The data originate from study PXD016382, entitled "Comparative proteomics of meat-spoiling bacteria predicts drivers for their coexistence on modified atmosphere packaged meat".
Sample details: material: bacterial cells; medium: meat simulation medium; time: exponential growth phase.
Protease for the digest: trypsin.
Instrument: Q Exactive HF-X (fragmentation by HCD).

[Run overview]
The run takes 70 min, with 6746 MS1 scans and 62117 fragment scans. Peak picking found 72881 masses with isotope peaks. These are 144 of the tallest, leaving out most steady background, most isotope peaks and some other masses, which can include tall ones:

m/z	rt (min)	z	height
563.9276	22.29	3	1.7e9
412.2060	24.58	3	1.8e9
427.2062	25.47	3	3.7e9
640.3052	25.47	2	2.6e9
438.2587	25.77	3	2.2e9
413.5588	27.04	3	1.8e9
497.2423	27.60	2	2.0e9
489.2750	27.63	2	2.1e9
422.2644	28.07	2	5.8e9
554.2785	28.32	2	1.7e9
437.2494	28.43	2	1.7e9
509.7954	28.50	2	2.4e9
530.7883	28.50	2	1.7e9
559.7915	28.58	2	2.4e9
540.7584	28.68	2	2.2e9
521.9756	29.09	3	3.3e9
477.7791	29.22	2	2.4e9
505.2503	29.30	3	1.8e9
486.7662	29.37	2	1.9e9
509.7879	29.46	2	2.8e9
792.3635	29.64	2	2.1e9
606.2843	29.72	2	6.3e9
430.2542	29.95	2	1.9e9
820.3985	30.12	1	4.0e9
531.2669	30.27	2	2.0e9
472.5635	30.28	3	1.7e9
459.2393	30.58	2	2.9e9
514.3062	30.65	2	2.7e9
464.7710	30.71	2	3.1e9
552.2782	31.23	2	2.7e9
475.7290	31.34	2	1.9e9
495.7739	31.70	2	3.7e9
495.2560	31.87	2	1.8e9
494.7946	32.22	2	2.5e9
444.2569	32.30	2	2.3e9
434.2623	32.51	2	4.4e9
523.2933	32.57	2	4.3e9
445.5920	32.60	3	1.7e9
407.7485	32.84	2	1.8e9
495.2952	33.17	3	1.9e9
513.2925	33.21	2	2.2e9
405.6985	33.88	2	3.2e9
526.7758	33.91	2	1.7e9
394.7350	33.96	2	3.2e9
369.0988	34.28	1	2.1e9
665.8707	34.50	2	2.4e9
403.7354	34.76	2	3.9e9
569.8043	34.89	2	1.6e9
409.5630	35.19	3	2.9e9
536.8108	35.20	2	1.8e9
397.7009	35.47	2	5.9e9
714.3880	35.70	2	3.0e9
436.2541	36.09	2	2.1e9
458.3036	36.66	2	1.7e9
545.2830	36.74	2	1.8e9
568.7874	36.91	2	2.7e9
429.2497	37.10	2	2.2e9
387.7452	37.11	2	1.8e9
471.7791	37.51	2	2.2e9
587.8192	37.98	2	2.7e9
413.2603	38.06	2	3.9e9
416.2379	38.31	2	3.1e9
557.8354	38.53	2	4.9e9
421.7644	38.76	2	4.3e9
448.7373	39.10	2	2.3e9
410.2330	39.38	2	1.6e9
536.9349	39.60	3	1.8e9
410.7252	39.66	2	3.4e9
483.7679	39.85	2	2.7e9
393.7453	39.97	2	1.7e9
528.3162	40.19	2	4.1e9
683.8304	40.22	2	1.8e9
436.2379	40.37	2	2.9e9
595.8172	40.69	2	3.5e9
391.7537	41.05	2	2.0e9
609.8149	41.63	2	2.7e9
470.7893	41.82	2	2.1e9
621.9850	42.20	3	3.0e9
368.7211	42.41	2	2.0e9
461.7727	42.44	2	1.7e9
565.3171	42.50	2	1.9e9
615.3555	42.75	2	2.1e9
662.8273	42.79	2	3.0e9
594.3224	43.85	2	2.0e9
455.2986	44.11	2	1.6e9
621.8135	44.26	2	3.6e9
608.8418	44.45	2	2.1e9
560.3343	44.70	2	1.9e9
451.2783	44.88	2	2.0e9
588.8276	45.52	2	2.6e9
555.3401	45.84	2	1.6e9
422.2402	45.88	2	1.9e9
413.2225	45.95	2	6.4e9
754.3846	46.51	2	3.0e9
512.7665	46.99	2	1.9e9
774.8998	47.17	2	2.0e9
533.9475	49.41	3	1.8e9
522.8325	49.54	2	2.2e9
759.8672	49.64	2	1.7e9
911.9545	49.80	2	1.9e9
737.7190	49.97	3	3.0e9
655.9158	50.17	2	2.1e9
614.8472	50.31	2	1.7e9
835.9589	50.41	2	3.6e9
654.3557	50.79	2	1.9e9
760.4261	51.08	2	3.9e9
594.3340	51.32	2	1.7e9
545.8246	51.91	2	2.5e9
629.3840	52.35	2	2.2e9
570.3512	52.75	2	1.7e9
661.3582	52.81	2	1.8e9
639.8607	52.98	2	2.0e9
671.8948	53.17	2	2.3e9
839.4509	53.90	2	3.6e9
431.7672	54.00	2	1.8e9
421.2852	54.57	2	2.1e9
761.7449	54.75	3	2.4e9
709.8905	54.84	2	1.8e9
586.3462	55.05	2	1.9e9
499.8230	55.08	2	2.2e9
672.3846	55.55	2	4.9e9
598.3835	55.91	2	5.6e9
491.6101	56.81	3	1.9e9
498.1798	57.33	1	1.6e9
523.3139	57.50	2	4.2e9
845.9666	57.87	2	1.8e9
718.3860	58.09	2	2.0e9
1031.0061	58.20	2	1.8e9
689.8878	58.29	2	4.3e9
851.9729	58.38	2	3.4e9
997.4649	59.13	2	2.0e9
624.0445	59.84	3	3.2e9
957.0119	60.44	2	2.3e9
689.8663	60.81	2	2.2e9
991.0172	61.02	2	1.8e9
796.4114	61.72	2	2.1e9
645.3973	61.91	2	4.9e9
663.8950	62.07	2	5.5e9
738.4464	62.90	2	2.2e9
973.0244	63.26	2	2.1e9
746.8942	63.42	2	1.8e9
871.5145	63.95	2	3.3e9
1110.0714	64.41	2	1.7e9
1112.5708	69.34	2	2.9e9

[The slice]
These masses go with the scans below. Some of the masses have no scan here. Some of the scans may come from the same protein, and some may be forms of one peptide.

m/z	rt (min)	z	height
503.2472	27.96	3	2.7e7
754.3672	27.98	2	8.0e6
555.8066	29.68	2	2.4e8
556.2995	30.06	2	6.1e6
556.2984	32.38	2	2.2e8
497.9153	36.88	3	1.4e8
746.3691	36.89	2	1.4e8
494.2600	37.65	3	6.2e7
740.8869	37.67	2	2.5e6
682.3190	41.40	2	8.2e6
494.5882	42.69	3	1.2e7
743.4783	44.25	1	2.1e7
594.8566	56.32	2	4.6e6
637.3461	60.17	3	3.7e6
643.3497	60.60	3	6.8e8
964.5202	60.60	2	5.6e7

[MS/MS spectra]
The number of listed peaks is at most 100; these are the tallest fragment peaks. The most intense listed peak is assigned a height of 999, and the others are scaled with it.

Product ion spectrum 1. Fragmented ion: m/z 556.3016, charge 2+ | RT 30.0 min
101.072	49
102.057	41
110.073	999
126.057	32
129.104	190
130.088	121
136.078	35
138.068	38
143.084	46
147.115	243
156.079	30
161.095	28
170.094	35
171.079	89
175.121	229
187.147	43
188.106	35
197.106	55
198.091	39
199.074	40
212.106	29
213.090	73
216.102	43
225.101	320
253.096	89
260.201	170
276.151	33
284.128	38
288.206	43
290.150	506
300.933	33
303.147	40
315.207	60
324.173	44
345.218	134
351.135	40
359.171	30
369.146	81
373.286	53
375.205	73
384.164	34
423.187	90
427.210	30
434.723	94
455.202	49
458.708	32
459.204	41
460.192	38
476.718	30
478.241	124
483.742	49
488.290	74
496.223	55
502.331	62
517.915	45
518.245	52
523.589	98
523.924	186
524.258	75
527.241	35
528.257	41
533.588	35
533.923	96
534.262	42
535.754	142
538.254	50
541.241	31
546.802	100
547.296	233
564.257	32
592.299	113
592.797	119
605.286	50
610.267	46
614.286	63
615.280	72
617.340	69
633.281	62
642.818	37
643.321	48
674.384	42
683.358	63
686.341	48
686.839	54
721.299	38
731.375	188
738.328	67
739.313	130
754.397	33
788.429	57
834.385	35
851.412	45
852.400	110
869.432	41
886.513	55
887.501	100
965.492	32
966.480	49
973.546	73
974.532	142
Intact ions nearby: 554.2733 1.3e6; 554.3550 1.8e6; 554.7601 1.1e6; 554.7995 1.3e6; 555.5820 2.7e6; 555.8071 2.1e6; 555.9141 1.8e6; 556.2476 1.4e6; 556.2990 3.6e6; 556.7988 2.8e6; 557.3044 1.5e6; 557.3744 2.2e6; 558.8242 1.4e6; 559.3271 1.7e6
Interpreted peaks: {"147.115": "y1 +K", "260.201": "y2 +L", "373.286": "y3 +I", "502.331": "y4 +E", "788.429": "y7 +N(deam)GN", "887.501": "y8 +V", "974.532": "y9 +S", "225.101": "b2 +HS", "324.173": "b3 +V", "496.223": "b5 +N(deam)G", "610.267": "b6 +N", "739.313": "b7 +E", "852.400": "b8 +I", "965.492": "b9 +L", "129.104": "y1-H2O", "130.088": "y1-NH3", "721.299": "b7-H2O", "834.385": "b8-H2O", "197.106": "a2", "547.296": "precursor-H2O++", "102.057": "immonium E", "110.073": "immonium H"}
Rank 1: HSVN(deam)GNEILK, 50%; HSVNGN(deam)EILK, 45%
These differ only in where the modification sits.
Source protein: GMP synthase [glutamine-hydrolyzing] (guaA, A0A5F0MV55)

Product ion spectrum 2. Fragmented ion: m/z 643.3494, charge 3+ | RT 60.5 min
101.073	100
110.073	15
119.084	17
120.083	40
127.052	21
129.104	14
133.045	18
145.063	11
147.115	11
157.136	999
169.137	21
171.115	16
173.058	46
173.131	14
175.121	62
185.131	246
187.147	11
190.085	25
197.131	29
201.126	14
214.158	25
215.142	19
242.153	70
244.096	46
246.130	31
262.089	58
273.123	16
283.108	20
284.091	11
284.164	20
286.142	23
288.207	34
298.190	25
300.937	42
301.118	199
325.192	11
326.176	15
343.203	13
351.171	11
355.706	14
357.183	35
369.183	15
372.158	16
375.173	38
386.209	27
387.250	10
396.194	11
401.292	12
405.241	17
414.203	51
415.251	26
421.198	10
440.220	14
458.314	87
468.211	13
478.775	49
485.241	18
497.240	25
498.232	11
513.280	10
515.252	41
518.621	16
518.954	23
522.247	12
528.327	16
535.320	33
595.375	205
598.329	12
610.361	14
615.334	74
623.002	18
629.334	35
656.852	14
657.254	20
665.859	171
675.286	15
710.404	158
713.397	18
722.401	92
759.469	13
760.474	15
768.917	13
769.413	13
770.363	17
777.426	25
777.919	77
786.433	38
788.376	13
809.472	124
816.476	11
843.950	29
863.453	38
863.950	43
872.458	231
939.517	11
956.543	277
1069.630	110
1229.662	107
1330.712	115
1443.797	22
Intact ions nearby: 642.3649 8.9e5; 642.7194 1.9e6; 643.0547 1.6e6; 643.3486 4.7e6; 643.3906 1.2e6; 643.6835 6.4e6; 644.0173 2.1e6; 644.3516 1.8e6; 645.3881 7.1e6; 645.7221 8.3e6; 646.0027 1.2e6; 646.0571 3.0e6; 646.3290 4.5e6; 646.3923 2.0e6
Interpreted peaks: {"175.121": "y1 +R", "288.207": "y2 +L", "401.292": "y3 +L", "458.314": "y4 +G", "595.375": "y5 +H", "298.190": "y5++", "710.404": "y6 +D", "355.706": "y6++", "809.472": "y7 +V", "405.241": "y7++", "956.543": "y8 +F", "478.775": "y8++", "1069.630": "y9 +I", "535.320": "y9++", "1229.662": "y10 +C(cam)", "615.334": "y10++", "1330.712": "y11 +T", "665.859": "y11++", "1443.797": "y12 +L", "722.401": "y12++", "786.433": "y13++ +Q", "843.950": "y14++ +D", "872.458": "y15++ +G", "185.131": "b2 +AI", "242.153": "b3 +G", "357.183": "b4 +D", "485.241": "b5 +Q", "598.329": "b6 +L", "939.517": "y8-NH3", "656.852": "y11-H2O++", "713.397": "y12-H2O++", "777.426": "y13-H2O++", "777.919": "y13-NH3++", "863.453": "y15-H2O++", "863.950": "y15-NH3++", "468.211": "b5-NH3", "157.136": "a2", "214.158": "a3", "145.063": "internal GD-CO", "171.115": "internal IG", "173.058": "internal GD", "187.147": "internal LT-CO", "197.131": "internal LT-H2O", "215.142": "internal LT", "244.096": "internal DQ", "262.089": "internal TC(cam)", "286.142": "internal IGD", "301.118": "internal GDQ", "325.192": "internal QLT-H2O", "343.203": "internal QLT", "375.173": "internal LTC(cam)", "414.203": "internal IGDQ", "421.198": "internal C(cam)IF", "522.247": "internal TC(cam)IF", "101.073": "immonium Q", "110.073": "immonium H", "120.083": "immonium F", "133.045": "immonium C(cam)"}
Rank 1: AIGDQLTC(cam)IFVDHGLLR, 99%
Source protein: GMP synthase [glutamine-hydrolyzing] (guaA, A0A5F0MV55)

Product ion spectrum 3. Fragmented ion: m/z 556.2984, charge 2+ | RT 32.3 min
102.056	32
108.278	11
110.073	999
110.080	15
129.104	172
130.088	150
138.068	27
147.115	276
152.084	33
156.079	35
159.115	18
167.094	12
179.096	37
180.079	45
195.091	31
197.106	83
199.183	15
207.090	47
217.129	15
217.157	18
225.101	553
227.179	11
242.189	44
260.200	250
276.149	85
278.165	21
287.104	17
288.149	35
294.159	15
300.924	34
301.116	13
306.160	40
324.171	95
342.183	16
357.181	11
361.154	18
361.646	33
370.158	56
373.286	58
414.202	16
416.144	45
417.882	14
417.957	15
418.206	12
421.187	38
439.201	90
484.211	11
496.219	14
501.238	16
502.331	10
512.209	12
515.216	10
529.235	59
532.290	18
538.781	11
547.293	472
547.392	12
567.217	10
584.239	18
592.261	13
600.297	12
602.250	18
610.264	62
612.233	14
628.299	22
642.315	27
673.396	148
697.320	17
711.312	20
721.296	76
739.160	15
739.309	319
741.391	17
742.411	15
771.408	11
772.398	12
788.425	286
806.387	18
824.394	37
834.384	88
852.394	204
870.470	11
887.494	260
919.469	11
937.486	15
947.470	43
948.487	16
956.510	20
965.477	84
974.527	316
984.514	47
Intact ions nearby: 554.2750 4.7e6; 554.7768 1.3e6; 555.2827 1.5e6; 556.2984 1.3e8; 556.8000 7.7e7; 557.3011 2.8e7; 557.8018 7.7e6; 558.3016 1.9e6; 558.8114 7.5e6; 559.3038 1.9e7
Interpreted peaks: {"147.115": "y1 +K", "260.200": "y2 +L", "373.286": "y3 +I", "502.331": "y4 +E", "673.396": "y6 +GN", "788.425": "y7 +N(deam)", "887.494": "y8 +V", "974.527": "y9 +S", "225.101": "b2 +HS", "324.171": "b3 +V", "439.201": "b4 +N(deam)", "496.219": "b5 +G", "610.264": "b6 +N", "739.309": "b7 +E", "370.158": "b7++", "852.394": "b8 +I", "965.477": "b9 +L", "129.104": "y1-H2O", "130.088": "y1-NH3", "242.189": "y2-H2O", "870.470": "y8-NH3", "956.510": "y9-H2O", "207.090": "b2-H2O", "306.160": "b3-H2O", "421.187": "b4-H2O", "592.261": "b6-H2O", "721.296": "b7-H2O", "361.154": "b7-H2O++", "361.646": "b7-NH3++", "834.384": "b8-H2O", "947.470": "b9-H2O", "197.106": "a2", "711.312": "a7", "824.394": "a8", "937.486": "a9", "547.293": "precursor-H2O++", "199.183": "internal IL-CO", "227.179": "internal IL", "287.104": "internal N(deam)GN", "301.116": "internal GNE", "357.181": "internal NEI", "414.202": "internal GNEI", "416.144": "internal N(deam)GNE", "102.056": "immonium E", "110.073": "immonium H"}
Rank 1: HSVN(deam)GNEILK, 99%
Source protein: GMP synthase [glutamine-hydrolyzing] (guaA, A0A5F0MV55)

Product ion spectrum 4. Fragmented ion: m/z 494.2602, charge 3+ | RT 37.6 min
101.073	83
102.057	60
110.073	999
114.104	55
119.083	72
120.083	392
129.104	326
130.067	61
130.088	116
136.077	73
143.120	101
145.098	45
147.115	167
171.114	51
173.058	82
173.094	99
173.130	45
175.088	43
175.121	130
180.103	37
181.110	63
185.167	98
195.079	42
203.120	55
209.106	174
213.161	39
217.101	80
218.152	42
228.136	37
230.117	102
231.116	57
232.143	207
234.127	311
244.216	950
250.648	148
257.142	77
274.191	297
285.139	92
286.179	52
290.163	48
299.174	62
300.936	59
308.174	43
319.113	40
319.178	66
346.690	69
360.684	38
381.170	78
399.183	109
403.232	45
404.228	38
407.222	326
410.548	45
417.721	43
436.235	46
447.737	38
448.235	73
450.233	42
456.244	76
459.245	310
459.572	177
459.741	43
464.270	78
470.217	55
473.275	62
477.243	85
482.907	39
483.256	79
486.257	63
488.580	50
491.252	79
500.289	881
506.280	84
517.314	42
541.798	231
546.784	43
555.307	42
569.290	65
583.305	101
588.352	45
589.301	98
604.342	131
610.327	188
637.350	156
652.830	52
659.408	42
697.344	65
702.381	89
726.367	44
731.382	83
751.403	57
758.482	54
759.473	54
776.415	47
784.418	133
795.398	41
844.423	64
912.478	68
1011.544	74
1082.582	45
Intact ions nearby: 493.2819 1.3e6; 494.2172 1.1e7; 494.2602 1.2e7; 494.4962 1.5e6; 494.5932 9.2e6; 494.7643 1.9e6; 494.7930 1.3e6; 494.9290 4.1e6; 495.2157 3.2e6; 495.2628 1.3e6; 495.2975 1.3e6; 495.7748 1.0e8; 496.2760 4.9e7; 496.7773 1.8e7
Interpreted peaks: {"175.121": "y1 +R", "274.191": "y2 +V", "403.232": "y3 +E", "500.289": "y4 +P", "250.648": "y4++", "637.350": "y5 +H", "319.178": "y5++", "784.418": "y6 +F", "912.478": "y7 +Q", "1011.544": "y8 +V", "506.280": "y8++", "1082.582": "y9 +A", "541.798": "y9++", "610.327": "y10++ +H", "407.222": "y10+++", "456.244": "y11+++ +F", "399.183": "b3 +NFH", "470.217": "b4 +A", "569.290": "b5 +V", "697.344": "b6 +Q", "844.423": "b7 +F", "447.737": "y7-H2O++", "448.235": "y7-NH3++", "381.170": "b3-H2O", "234.127": "a2", "488.580": "precursor-NH3+++", "143.120": "internal AV-CO", "171.114": "internal AV", "181.110": "internal HA-CO", "209.106": "internal HA", "228.136": "internal VQ", "257.142": "internal FH-CO", "285.139": "internal FH", "299.174": "internal AVQ", "308.174": "internal HAV", "436.235": "internal HAVQ", "101.073": "immonium Q", "102.057": "immonium E", "110.073": "immonium H", "120.083": "immonium F"}
Rank 1: NFHAVQFHPEVR, 99%
Source protein: GMP synthase [glutamine-hydrolyzing] (guaA, A0A5F0MV55)

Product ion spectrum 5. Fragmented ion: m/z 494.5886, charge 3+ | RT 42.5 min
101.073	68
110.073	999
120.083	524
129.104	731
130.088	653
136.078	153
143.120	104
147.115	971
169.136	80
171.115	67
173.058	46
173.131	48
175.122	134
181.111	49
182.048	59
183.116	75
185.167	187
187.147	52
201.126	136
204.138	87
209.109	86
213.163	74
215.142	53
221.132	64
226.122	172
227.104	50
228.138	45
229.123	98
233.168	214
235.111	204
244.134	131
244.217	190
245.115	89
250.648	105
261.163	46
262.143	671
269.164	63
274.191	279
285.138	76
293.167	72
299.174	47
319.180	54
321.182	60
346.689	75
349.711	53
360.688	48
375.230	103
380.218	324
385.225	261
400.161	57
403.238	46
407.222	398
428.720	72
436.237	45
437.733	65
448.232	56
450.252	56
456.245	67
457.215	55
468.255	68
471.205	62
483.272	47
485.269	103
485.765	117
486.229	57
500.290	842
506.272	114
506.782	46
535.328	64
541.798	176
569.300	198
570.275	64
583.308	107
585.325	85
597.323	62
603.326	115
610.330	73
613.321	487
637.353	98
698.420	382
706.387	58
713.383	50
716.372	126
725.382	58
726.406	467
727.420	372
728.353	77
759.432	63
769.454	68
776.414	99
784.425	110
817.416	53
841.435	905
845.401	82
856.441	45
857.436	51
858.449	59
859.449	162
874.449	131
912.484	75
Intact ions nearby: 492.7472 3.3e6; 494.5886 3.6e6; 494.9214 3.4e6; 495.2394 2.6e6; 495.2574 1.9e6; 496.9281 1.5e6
Against scan 4, the neutral mass is about 0.99 Da heavier. The peaks in common include that scan's y5++, y6, y7, y8++, y9++, y10++, y10+++ and y11+++. Shifted by that mass: that scan's b3 to 400.161, b4 to 471.205, b5 to 570.275, b7 to 845.401.
Interpreted peaks: {"175.122": "y1 +R", "274.191": "y2 +V", "403.238": "y3 +E", "500.290": "y4 +P", "250.648": "y4++", "637.353": "y5 +H", "319.180": "y5++", "784.425": "y6 +F", "912.484": "y7 +Q", "506.272": "y8++ +V", "541.798": "y9++ +A", "610.330": "y10++ +H", "407.222": "y10+++", "456.245": "y11+++ +F", "400.161": "b3 +N(deam)FH", "471.205": "b4 +A", "570.275": "b5 +V", "845.401": "b7 +QF", "385.225": "y3-H2O", "448.232": "y7-NH3++", "227.104": "b4-H2O++", "235.111": "a2", "817.416": "a7", "299.174": "internal AVQ", "436.237": "internal HAVQ", "101.073": "immonium Q", "110.073": "immonium H", "120.083": "immonium F"}
Rank 1: N(deam)FHAVQFHPEVR, 98%
Source protein: GMP synthase [glutamine-hydrolyzing] (guaA, A0A5F0MV55)

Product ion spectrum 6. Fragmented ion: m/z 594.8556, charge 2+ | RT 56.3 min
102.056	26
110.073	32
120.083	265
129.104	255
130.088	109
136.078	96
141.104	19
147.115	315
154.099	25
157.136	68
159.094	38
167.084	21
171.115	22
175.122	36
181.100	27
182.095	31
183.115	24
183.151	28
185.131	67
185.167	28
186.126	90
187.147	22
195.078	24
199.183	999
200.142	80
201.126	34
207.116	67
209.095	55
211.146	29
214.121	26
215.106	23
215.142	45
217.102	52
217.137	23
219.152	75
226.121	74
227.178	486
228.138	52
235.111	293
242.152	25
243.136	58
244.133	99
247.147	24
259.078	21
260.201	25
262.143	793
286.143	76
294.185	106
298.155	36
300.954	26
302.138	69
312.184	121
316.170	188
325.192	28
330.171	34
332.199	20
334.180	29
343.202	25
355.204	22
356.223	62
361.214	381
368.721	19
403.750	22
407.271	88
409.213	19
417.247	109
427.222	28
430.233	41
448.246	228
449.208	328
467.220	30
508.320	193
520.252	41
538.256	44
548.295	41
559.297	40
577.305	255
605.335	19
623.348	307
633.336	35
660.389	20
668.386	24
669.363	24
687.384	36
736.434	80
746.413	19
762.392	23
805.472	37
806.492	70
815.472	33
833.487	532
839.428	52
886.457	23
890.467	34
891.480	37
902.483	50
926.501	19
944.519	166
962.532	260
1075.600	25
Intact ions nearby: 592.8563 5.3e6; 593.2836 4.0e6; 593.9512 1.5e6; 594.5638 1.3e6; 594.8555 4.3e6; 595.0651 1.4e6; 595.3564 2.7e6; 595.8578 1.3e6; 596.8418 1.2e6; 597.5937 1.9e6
Interpreted peaks: {"147.115": "y1 +K", "294.185": "y2 +F", "407.271": "y3 +L", "508.320": "y4 +T", "623.348": "y5 +N(deam)", "736.434": "y6 +L", "368.721": "y6++", "833.487": "y7 +P", "417.247": "y7++", "962.532": "y8 +E", "227.178": "b2 +LI", "356.223": "b3 +E", "129.104": "y1-H2O", "130.088": "y1-NH3", "605.335": "y5-H2O", "815.472": "y7-H2O", "944.519": "y8-H2O", "199.183": "a2", "183.151": "internal PL-CO", "187.147": "internal TL-CO", "211.146": "internal PL", "215.142": "internal TL", "243.136": "internal IE", "330.171": "internal LN(deam)T", "427.222": "internal PLN(deam)T", "687.384": "internal PLN(deam)TLF", "102.056": "immonium E", "120.083": "immonium F"}
Rank 1: LIEPLN(deam)TLFK, 99%
Source protein: GMP synthase [glutamine-hydrolyzing] (guaA, A0A5F0MV55)

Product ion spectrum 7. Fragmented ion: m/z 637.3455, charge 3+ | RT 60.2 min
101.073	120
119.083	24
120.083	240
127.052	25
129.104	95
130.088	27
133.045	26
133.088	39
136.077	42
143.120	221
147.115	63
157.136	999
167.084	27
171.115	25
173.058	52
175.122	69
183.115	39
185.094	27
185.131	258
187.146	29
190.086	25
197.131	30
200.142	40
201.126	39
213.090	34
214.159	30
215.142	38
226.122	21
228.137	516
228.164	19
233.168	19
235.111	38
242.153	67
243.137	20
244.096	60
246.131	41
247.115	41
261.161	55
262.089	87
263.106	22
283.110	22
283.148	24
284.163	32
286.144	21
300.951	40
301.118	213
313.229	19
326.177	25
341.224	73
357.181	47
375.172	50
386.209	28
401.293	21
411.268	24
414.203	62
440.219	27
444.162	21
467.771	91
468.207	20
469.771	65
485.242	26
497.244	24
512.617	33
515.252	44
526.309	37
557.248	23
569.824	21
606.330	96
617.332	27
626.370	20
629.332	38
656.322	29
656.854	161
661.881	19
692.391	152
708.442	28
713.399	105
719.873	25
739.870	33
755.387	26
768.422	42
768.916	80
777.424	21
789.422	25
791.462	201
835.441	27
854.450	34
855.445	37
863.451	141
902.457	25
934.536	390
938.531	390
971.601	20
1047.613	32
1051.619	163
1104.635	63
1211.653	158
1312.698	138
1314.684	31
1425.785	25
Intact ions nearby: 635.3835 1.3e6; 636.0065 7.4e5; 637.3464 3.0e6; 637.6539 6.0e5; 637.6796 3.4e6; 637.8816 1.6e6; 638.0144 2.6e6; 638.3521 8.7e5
Relative to scan 2, the neutral mass is about 18.01 Da lighter. Shared peaks include that scan's b2, b3, b4, b5, y1 and y3. Moved by the same mass, divided by the ion's charge: scan 2's y6 to 692.391, y7 to 791.462, y8 to 938.531, y8++ to 469.771, y9 to 1051.619.
Interpreted peaks: {"175.122": "y1 +R", "401.293": "y3 +LL", "692.391": "y6 +D(-h2o)HG", "791.462": "y7 +V", "938.531": "y8 +F", "469.771": "y8++", "1051.619": "y9 +I", "526.309": "y9++", "1211.653": "y10 +C(cam)", "606.330": "y10++", "1312.698": "y11 +T", "656.854": "y11++", "1425.785": "y12 +L", "713.399": "y12++", "777.424": "y13++ +Q", "863.451": "y15++ +GD", "185.131": "b2 +AI", "242.153": "b3 +G", "357.181": "b4 +D", "485.242": "b5 +Q", "768.422": "y13-H2O++", "768.916": "y13-NH3++", "854.450": "y15-H2O++", "157.136": "a2", "214.159": "a3", "143.120": "internal IG-CO", "171.115": "internal IG", "173.058": "internal GD", "187.146": "internal LT-CO", "197.131": "internal LT-H2O", "215.142": "internal LT", "233.168": "internal IF-CO", "244.096": "internal DQ", "261.161": "internal IF", "262.089": "internal TC(cam)", "286.144": "internal IGD", "301.118": "internal GDQ", "375.172": "internal LTC(cam)", "414.203": "internal IGDQ", "101.073": "immonium Q", "120.083": "immonium F", "133.045": "immonium C(cam)"}
Rank 1: AIGDQLTC(cam)IFVD(-h2o)HGLLR, 85%
Source protein: GMP synthase [glutamine-hydrolyzing] (guaA, A0A5F0MV55)

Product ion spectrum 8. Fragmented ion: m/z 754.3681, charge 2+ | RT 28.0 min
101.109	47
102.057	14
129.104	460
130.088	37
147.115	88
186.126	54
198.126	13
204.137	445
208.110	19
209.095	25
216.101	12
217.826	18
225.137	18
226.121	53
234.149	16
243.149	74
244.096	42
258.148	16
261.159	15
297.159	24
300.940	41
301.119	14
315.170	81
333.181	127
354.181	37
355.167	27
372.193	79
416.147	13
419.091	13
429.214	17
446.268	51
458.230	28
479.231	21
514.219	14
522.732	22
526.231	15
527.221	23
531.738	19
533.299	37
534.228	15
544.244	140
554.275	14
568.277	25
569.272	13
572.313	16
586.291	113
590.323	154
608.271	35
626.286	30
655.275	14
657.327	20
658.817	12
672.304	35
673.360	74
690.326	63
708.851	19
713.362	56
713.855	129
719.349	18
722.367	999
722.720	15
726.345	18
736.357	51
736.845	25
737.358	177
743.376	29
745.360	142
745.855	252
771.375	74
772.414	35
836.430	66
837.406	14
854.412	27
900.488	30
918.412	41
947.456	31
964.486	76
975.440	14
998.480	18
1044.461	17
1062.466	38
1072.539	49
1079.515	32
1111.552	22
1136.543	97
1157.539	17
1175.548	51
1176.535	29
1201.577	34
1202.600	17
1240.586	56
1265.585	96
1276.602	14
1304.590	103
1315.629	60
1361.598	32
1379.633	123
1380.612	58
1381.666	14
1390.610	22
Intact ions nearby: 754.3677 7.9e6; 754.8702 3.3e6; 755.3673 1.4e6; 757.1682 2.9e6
Interpreted peaks: {"147.115": "y1 +K", "204.137": "y2 +G", "333.181": "y3 +E", "446.268": "y4 +L", "533.299": "y5 +S", "590.323": "y6 +G", "737.358": "y7 +M(ox)", "836.430": "y8 +V", "964.486": "y9 +Q", "1079.515": "y10 +D", "1136.543": "y11 +G", "1265.585": "y12 +E", "1379.633": "y13 +N", "690.326": "y13++", "243.149": "b2 +KN", "372.193": "b3 +E", "429.214": "b4 +G", "544.244": "b5 +D", "672.304": "b6 +Q", "771.375": "b7 +V", "918.412": "b8 +M(ox)", "975.440": "b9 +G", "1062.466": "b10 +S", "531.738": "b10++", "1175.548": "b11 +L", "1304.590": "b12 +E", "129.104": "y1-H2O", "130.088": "y1-NH3", "186.126": "y2-H2O", "315.170": "y3-H2O", "572.313": "y6-H2O", "673.360": "y7-CH4SO", "719.349": "y7-H2O", "900.488": "y9-CH4SO", "947.456": "y9-NH3", "1072.539": "y11-CH4SO", "1315.629": "y13-CH4SO", "225.137": "b2-H2O", "226.121": "b2-NH3", "354.181": "b3-H2O", "355.167": "b3-NH3", "526.231": "b5-H2O", "527.221": "b5-NH3", "655.275": "b6-NH3", "854.412": "b8-CH4SO", "1044.461": "b10-H2O", "522.732": "b10-H2O++", "1111.552": "b11-CH4SO", "1157.539": "b11-H2O", "101.109": "a1", "743.376": "a7", "1276.602": "a12", "722.367": "precursor-CH4SO++", "745.360": "precursor-H2O++", "745.855": "precursor-NH3++", "216.101": "internal NE-CO", "244.096": "internal NE", "258.148": "internal GSL", "301.119": "internal NEG", "416.147": "internal NEGD", "102.057": "immonium E"}
Rank 1: KNEGDQVM(ox)GSLEGK, 99%
Source protein: GMP synthase [glutamine-hydrolyzing] (guaA, A0A5F0MV55)

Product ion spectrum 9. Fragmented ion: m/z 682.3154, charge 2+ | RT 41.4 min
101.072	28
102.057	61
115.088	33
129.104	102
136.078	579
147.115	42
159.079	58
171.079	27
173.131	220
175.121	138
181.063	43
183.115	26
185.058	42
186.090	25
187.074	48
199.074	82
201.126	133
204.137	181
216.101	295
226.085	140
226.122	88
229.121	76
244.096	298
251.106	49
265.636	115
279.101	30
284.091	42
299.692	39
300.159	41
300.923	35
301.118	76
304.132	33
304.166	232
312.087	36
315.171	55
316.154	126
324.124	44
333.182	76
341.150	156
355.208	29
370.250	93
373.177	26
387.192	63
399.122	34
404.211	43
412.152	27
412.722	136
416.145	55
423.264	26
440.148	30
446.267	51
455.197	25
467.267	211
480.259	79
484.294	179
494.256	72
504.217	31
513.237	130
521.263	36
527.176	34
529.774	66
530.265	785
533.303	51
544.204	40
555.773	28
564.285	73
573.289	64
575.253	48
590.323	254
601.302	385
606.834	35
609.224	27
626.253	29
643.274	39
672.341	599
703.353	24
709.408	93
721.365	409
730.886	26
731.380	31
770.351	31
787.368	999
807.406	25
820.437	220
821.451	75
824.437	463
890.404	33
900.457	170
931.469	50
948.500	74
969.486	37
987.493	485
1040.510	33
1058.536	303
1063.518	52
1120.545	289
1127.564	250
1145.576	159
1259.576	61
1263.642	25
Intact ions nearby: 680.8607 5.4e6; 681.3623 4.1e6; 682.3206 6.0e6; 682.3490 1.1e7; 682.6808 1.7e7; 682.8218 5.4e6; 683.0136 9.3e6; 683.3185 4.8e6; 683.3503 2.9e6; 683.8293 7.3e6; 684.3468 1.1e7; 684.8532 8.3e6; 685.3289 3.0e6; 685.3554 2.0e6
Against scan 8, this peptide measures about 144.11 Da lighter. The peaks in common include scan 8's y1, y2, y3, y4, y5 and y6.
Interpreted peaks: {"147.115": "y1 +K", "204.137": "y2 +G", "333.182": "y3 +E", "446.267": "y4 +L", "533.303": "y5 +S", "590.323": "y6 +G", "721.365": "y7 +M", "820.437": "y8 +V", "948.500": "y9 +Q", "1063.518": "y10 +D", "1120.545": "y11 +G", "244.096": "b2 +NE", "301.118": "b3 +G", "416.145": "b4 +D", "544.204": "b5 +Q", "643.274": "b6 +V", "129.104": "y1-H2O", "315.171": "y3-H2O", "316.154": "y3-NH3", "573.289": "y6-NH3", "703.353": "y7-H2O", "931.469": "y9-NH3", "226.085": "b2-H2O", "284.091": "b3-NH3", "399.122": "b4-NH3", "527.176": "b5-NH3", "626.253": "b6-NH3", "216.101": "a2", "300.159": "internal LEG", "387.192": "internal GSLE", "101.072": "immonium Q", "102.057": "immonium E"}
Rank 1: NEGDQVMGSLEGK, 90%
Source protein: GMP synthase [glutamine-hydrolyzing] (guaA, A0A5F0MV55)

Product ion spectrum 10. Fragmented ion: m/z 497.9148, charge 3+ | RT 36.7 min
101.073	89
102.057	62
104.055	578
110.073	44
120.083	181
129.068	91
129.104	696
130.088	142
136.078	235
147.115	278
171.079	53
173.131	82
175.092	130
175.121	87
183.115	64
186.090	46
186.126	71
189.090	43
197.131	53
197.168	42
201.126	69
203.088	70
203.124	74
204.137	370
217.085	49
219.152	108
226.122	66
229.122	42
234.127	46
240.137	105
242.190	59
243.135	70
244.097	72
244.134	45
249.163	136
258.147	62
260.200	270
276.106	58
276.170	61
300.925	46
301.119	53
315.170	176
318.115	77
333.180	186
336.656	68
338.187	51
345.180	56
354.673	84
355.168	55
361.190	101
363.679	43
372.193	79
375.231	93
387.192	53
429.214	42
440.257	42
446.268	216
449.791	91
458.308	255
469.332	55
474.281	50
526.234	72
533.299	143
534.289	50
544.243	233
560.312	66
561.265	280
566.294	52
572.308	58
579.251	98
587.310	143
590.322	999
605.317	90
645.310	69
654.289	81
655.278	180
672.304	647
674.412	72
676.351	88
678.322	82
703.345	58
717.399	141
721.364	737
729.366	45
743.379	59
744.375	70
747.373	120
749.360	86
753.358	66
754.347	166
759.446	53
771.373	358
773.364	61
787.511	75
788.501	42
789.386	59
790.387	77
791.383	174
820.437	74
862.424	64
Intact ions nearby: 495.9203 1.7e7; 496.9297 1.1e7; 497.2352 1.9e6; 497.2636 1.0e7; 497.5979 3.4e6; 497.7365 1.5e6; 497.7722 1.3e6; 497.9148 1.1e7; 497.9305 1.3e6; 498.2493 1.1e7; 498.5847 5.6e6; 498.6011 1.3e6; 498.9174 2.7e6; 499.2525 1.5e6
Compared with scan 8, the neutral mass is about 16.00 Da lighter. Recurring here: that scan's b6, b7, y1, y2, y3, y4, y5 and y6. Shifted by that mass: scan 8's y7 to 721.364, y8 to 820.437.
Interpreted peaks: {"147.115": "y1 +K", "204.137": "y2 +G", "333.180": "y3 +E", "446.268": "y4 +L", "533.299": "y5 +S", "590.322": "y6 +G", "721.364": "y7 +M", "820.437": "y8 +V", "372.193": "b3 +KNE", "429.214": "b4 +G", "544.243": "b5 +D", "672.304": "b6 +Q", "336.656": "b6++", "771.373": "b7 +V", "129.104": "y1-H2O", "130.088": "y1-NH3", "186.126": "y2-H2O", "315.170": "y3-H2O", "258.147": "y5-H2O++", "572.308": "y6-H2O", "226.122": "b2-NH3", "355.168": "b3-NH3", "526.234": "b5-H2O", "654.289": "b6-H2O", "655.278": "b6-NH3", "753.358": "b7-H2O", "754.347": "b7-NH3", "743.379": "a7", "173.131": "internal SL-CO", "183.115": "internal SL-H2O", "201.126": "internal SL", "243.135": "internal LE", "244.097": "internal NE", "276.106": "internal MGS", "301.119": "internal NEG", "387.192": "internal GSLE", "101.073": "immonium Q", "102.057": "immonium E", "104.055": "immonium M"}
Rank 1: KNEGDQVMGSLEGK, 99%
Source protein: GMP synthase [glutamine-hydrolyzing] (guaA, A0A5F0MV55)
Probable second peptide in the scan: TDKIEIDNNADLK (3+), giving b2 217.085, y2 260.200, b3 345.180, y3 375.231, y5 560.312, b5 587.310, y7 789.386

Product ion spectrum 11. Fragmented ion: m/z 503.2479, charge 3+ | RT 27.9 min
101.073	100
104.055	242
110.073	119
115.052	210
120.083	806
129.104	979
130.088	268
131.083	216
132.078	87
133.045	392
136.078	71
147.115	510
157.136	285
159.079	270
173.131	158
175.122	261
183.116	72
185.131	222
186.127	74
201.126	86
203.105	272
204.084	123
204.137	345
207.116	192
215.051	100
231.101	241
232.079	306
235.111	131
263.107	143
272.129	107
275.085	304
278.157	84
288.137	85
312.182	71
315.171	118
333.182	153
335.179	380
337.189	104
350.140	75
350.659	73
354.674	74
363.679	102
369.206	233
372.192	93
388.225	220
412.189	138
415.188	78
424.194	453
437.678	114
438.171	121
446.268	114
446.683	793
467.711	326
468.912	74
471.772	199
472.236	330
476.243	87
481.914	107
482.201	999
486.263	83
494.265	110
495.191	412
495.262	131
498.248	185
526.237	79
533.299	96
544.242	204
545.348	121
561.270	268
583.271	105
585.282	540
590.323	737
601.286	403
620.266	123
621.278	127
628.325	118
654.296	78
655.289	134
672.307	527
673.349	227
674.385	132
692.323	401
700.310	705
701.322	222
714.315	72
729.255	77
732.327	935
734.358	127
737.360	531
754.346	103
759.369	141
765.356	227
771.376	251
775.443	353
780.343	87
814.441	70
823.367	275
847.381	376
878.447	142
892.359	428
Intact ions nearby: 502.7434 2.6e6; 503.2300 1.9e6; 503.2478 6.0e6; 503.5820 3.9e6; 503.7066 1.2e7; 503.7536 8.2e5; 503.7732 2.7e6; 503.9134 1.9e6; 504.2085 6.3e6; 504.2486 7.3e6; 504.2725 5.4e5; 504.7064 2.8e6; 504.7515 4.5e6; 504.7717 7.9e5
Same neutral mass as scan 8, in a different charge state and at about the same time. Shared peaks include that scan's b7, y1, y2, y3, y4, y5, y6 and y7.
Interpreted peaks: {"147.115": "y1 +K", "204.137": "y2 +G", "333.182": "y3 +E", "446.268": "y4 +L", "533.299": "y5 +S", "590.323": "y6 +G", "737.360": "y7 +M(ox)", "372.192": "b3 +KNE", "544.242": "b5 +GD", "672.307": "b6 +Q", "771.376": "b7 +V", "129.104": "y1-H2O", "130.088": "y1-NH3", "186.127": "y2-H2O", "315.171": "y3-H2O", "412.189": "b4-NH3", "526.237": "b5-H2O", "654.296": "b6-H2O", "754.346": "b7-NH3", "481.914": "precursor-CH4SO+++", "101.073": "immonium Q", "104.055": "immonium M"}
Rank 1: KNEGDQVM(ox)GSLEGK, 99%
Source protein: GMP synthase [glutamine-hydrolyzing] (guaA, A0A5F0MV55)

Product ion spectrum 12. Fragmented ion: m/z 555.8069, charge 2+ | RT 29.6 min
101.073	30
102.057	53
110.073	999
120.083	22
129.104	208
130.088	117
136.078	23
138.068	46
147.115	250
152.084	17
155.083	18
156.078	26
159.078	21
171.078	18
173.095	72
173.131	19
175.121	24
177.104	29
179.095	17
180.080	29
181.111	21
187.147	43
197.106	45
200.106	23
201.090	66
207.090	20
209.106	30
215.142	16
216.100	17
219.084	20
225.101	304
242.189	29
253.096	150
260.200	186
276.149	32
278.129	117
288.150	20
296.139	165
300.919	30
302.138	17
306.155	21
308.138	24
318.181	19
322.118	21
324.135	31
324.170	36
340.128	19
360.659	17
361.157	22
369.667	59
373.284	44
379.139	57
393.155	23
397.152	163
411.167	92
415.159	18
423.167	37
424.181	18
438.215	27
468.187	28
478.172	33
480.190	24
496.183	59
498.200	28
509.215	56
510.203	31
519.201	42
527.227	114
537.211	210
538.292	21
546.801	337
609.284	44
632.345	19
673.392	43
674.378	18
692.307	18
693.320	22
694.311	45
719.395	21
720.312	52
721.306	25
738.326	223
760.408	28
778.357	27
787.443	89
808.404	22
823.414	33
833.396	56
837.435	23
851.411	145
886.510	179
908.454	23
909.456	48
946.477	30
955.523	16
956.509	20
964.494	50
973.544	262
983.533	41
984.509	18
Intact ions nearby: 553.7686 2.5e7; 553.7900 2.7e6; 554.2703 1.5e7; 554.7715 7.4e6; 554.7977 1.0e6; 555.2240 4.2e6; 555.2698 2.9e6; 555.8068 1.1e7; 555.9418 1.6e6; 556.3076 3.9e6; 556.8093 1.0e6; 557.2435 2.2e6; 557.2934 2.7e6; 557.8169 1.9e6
Relative to scan 3, this peptide measures about 0.98 Da lighter. Recurring here: scan 3's b2, b3, y1, y2, y3 and y6. Moved by the same mass, divided by the ion's charge: scan 3's b4 to 438.215, b6 to 609.284, b7 to 738.326, b7++ to 369.667, b8 to 851.411.
Interpreted peaks: {"147.115": "y1 +K", "260.200": "y2 +L", "373.284": "y3 +I", "673.392": "y6 +GNE", "787.443": "y7 +N", "886.510": "y8 +V", "973.544": "y9 +S", "225.101": "b2 +HS", "324.170": "b3 +V", "438.215": "b4 +N", "609.284": "b6 +GN", "738.326": "b7 +E", "369.667": "b7++", "851.411": "b8 +I", "964.494": "b9 +L", "129.104": "y1-H2O", "130.088": "y1-NH3", "242.189": "y2-H2O", "956.509": "y9-NH3", "207.090": "b2-H2O", "296.139": "b6-H2O++", "720.312": "b7-H2O", "721.306": "b7-NH3", "360.659": "b7-H2O++", "361.157": "b7-NH3++", "833.396": "b8-H2O", "197.106": "a2", "823.414": "a8", "546.801": "precursor-H2O++", "415.159": "internal NGNE", "102.057": "immonium E", "110.073": "immonium H"}
Rank 1: HSVNGNEILK, 99%
Source protein: GMP synthase [glutamine-hydrolyzing] (guaA, A0A5F0MV55)

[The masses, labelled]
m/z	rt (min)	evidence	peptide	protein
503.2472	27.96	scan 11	KNEGDQVM(ox)GSLEGK	guaA
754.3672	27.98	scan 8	KNEGDQVM(ox)GSLEGK	guaA
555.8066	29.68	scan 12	HSVNGNEILK	guaA
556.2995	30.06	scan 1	HSVN(deam)GNEILK (site uncertain)	guaA
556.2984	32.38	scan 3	HSVN(deam)GNEILK	guaA
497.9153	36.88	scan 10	KNEGDQVMGSLEGK	guaA
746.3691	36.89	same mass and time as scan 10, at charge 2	KNEGDQVMGSLEGK	guaA
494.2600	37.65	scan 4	NFHAVQFHPEVR	guaA
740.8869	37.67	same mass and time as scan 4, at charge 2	NFHAVQFHPEVR	guaA
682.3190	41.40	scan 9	NEGDQVMGSLEGK	guaA
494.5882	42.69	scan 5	N(deam)FHAVQFHPEVR	guaA
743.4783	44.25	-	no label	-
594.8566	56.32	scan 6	LIEPLN(deam)TLFK	guaA
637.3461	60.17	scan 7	AIGDQLTC(cam)IFVD(-h2o)HGLLR	guaA
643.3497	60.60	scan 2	AIGDQLTC(cam)IFVDHGLLR	guaA
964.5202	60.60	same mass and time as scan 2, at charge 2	AIGDQLTC(cam)IFVDHGLLR	guaA

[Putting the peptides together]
- Scans 1, 2, 3, 4, 5, 6, 7, 8, 9, 10, 11 and 12: 6 peptides of GMP synthase [glutamine-hydrolyzing] (guaA, A0A5F0MV55). These scans cover residues 164-185, 240-270 and 359-368 of its 512 residues.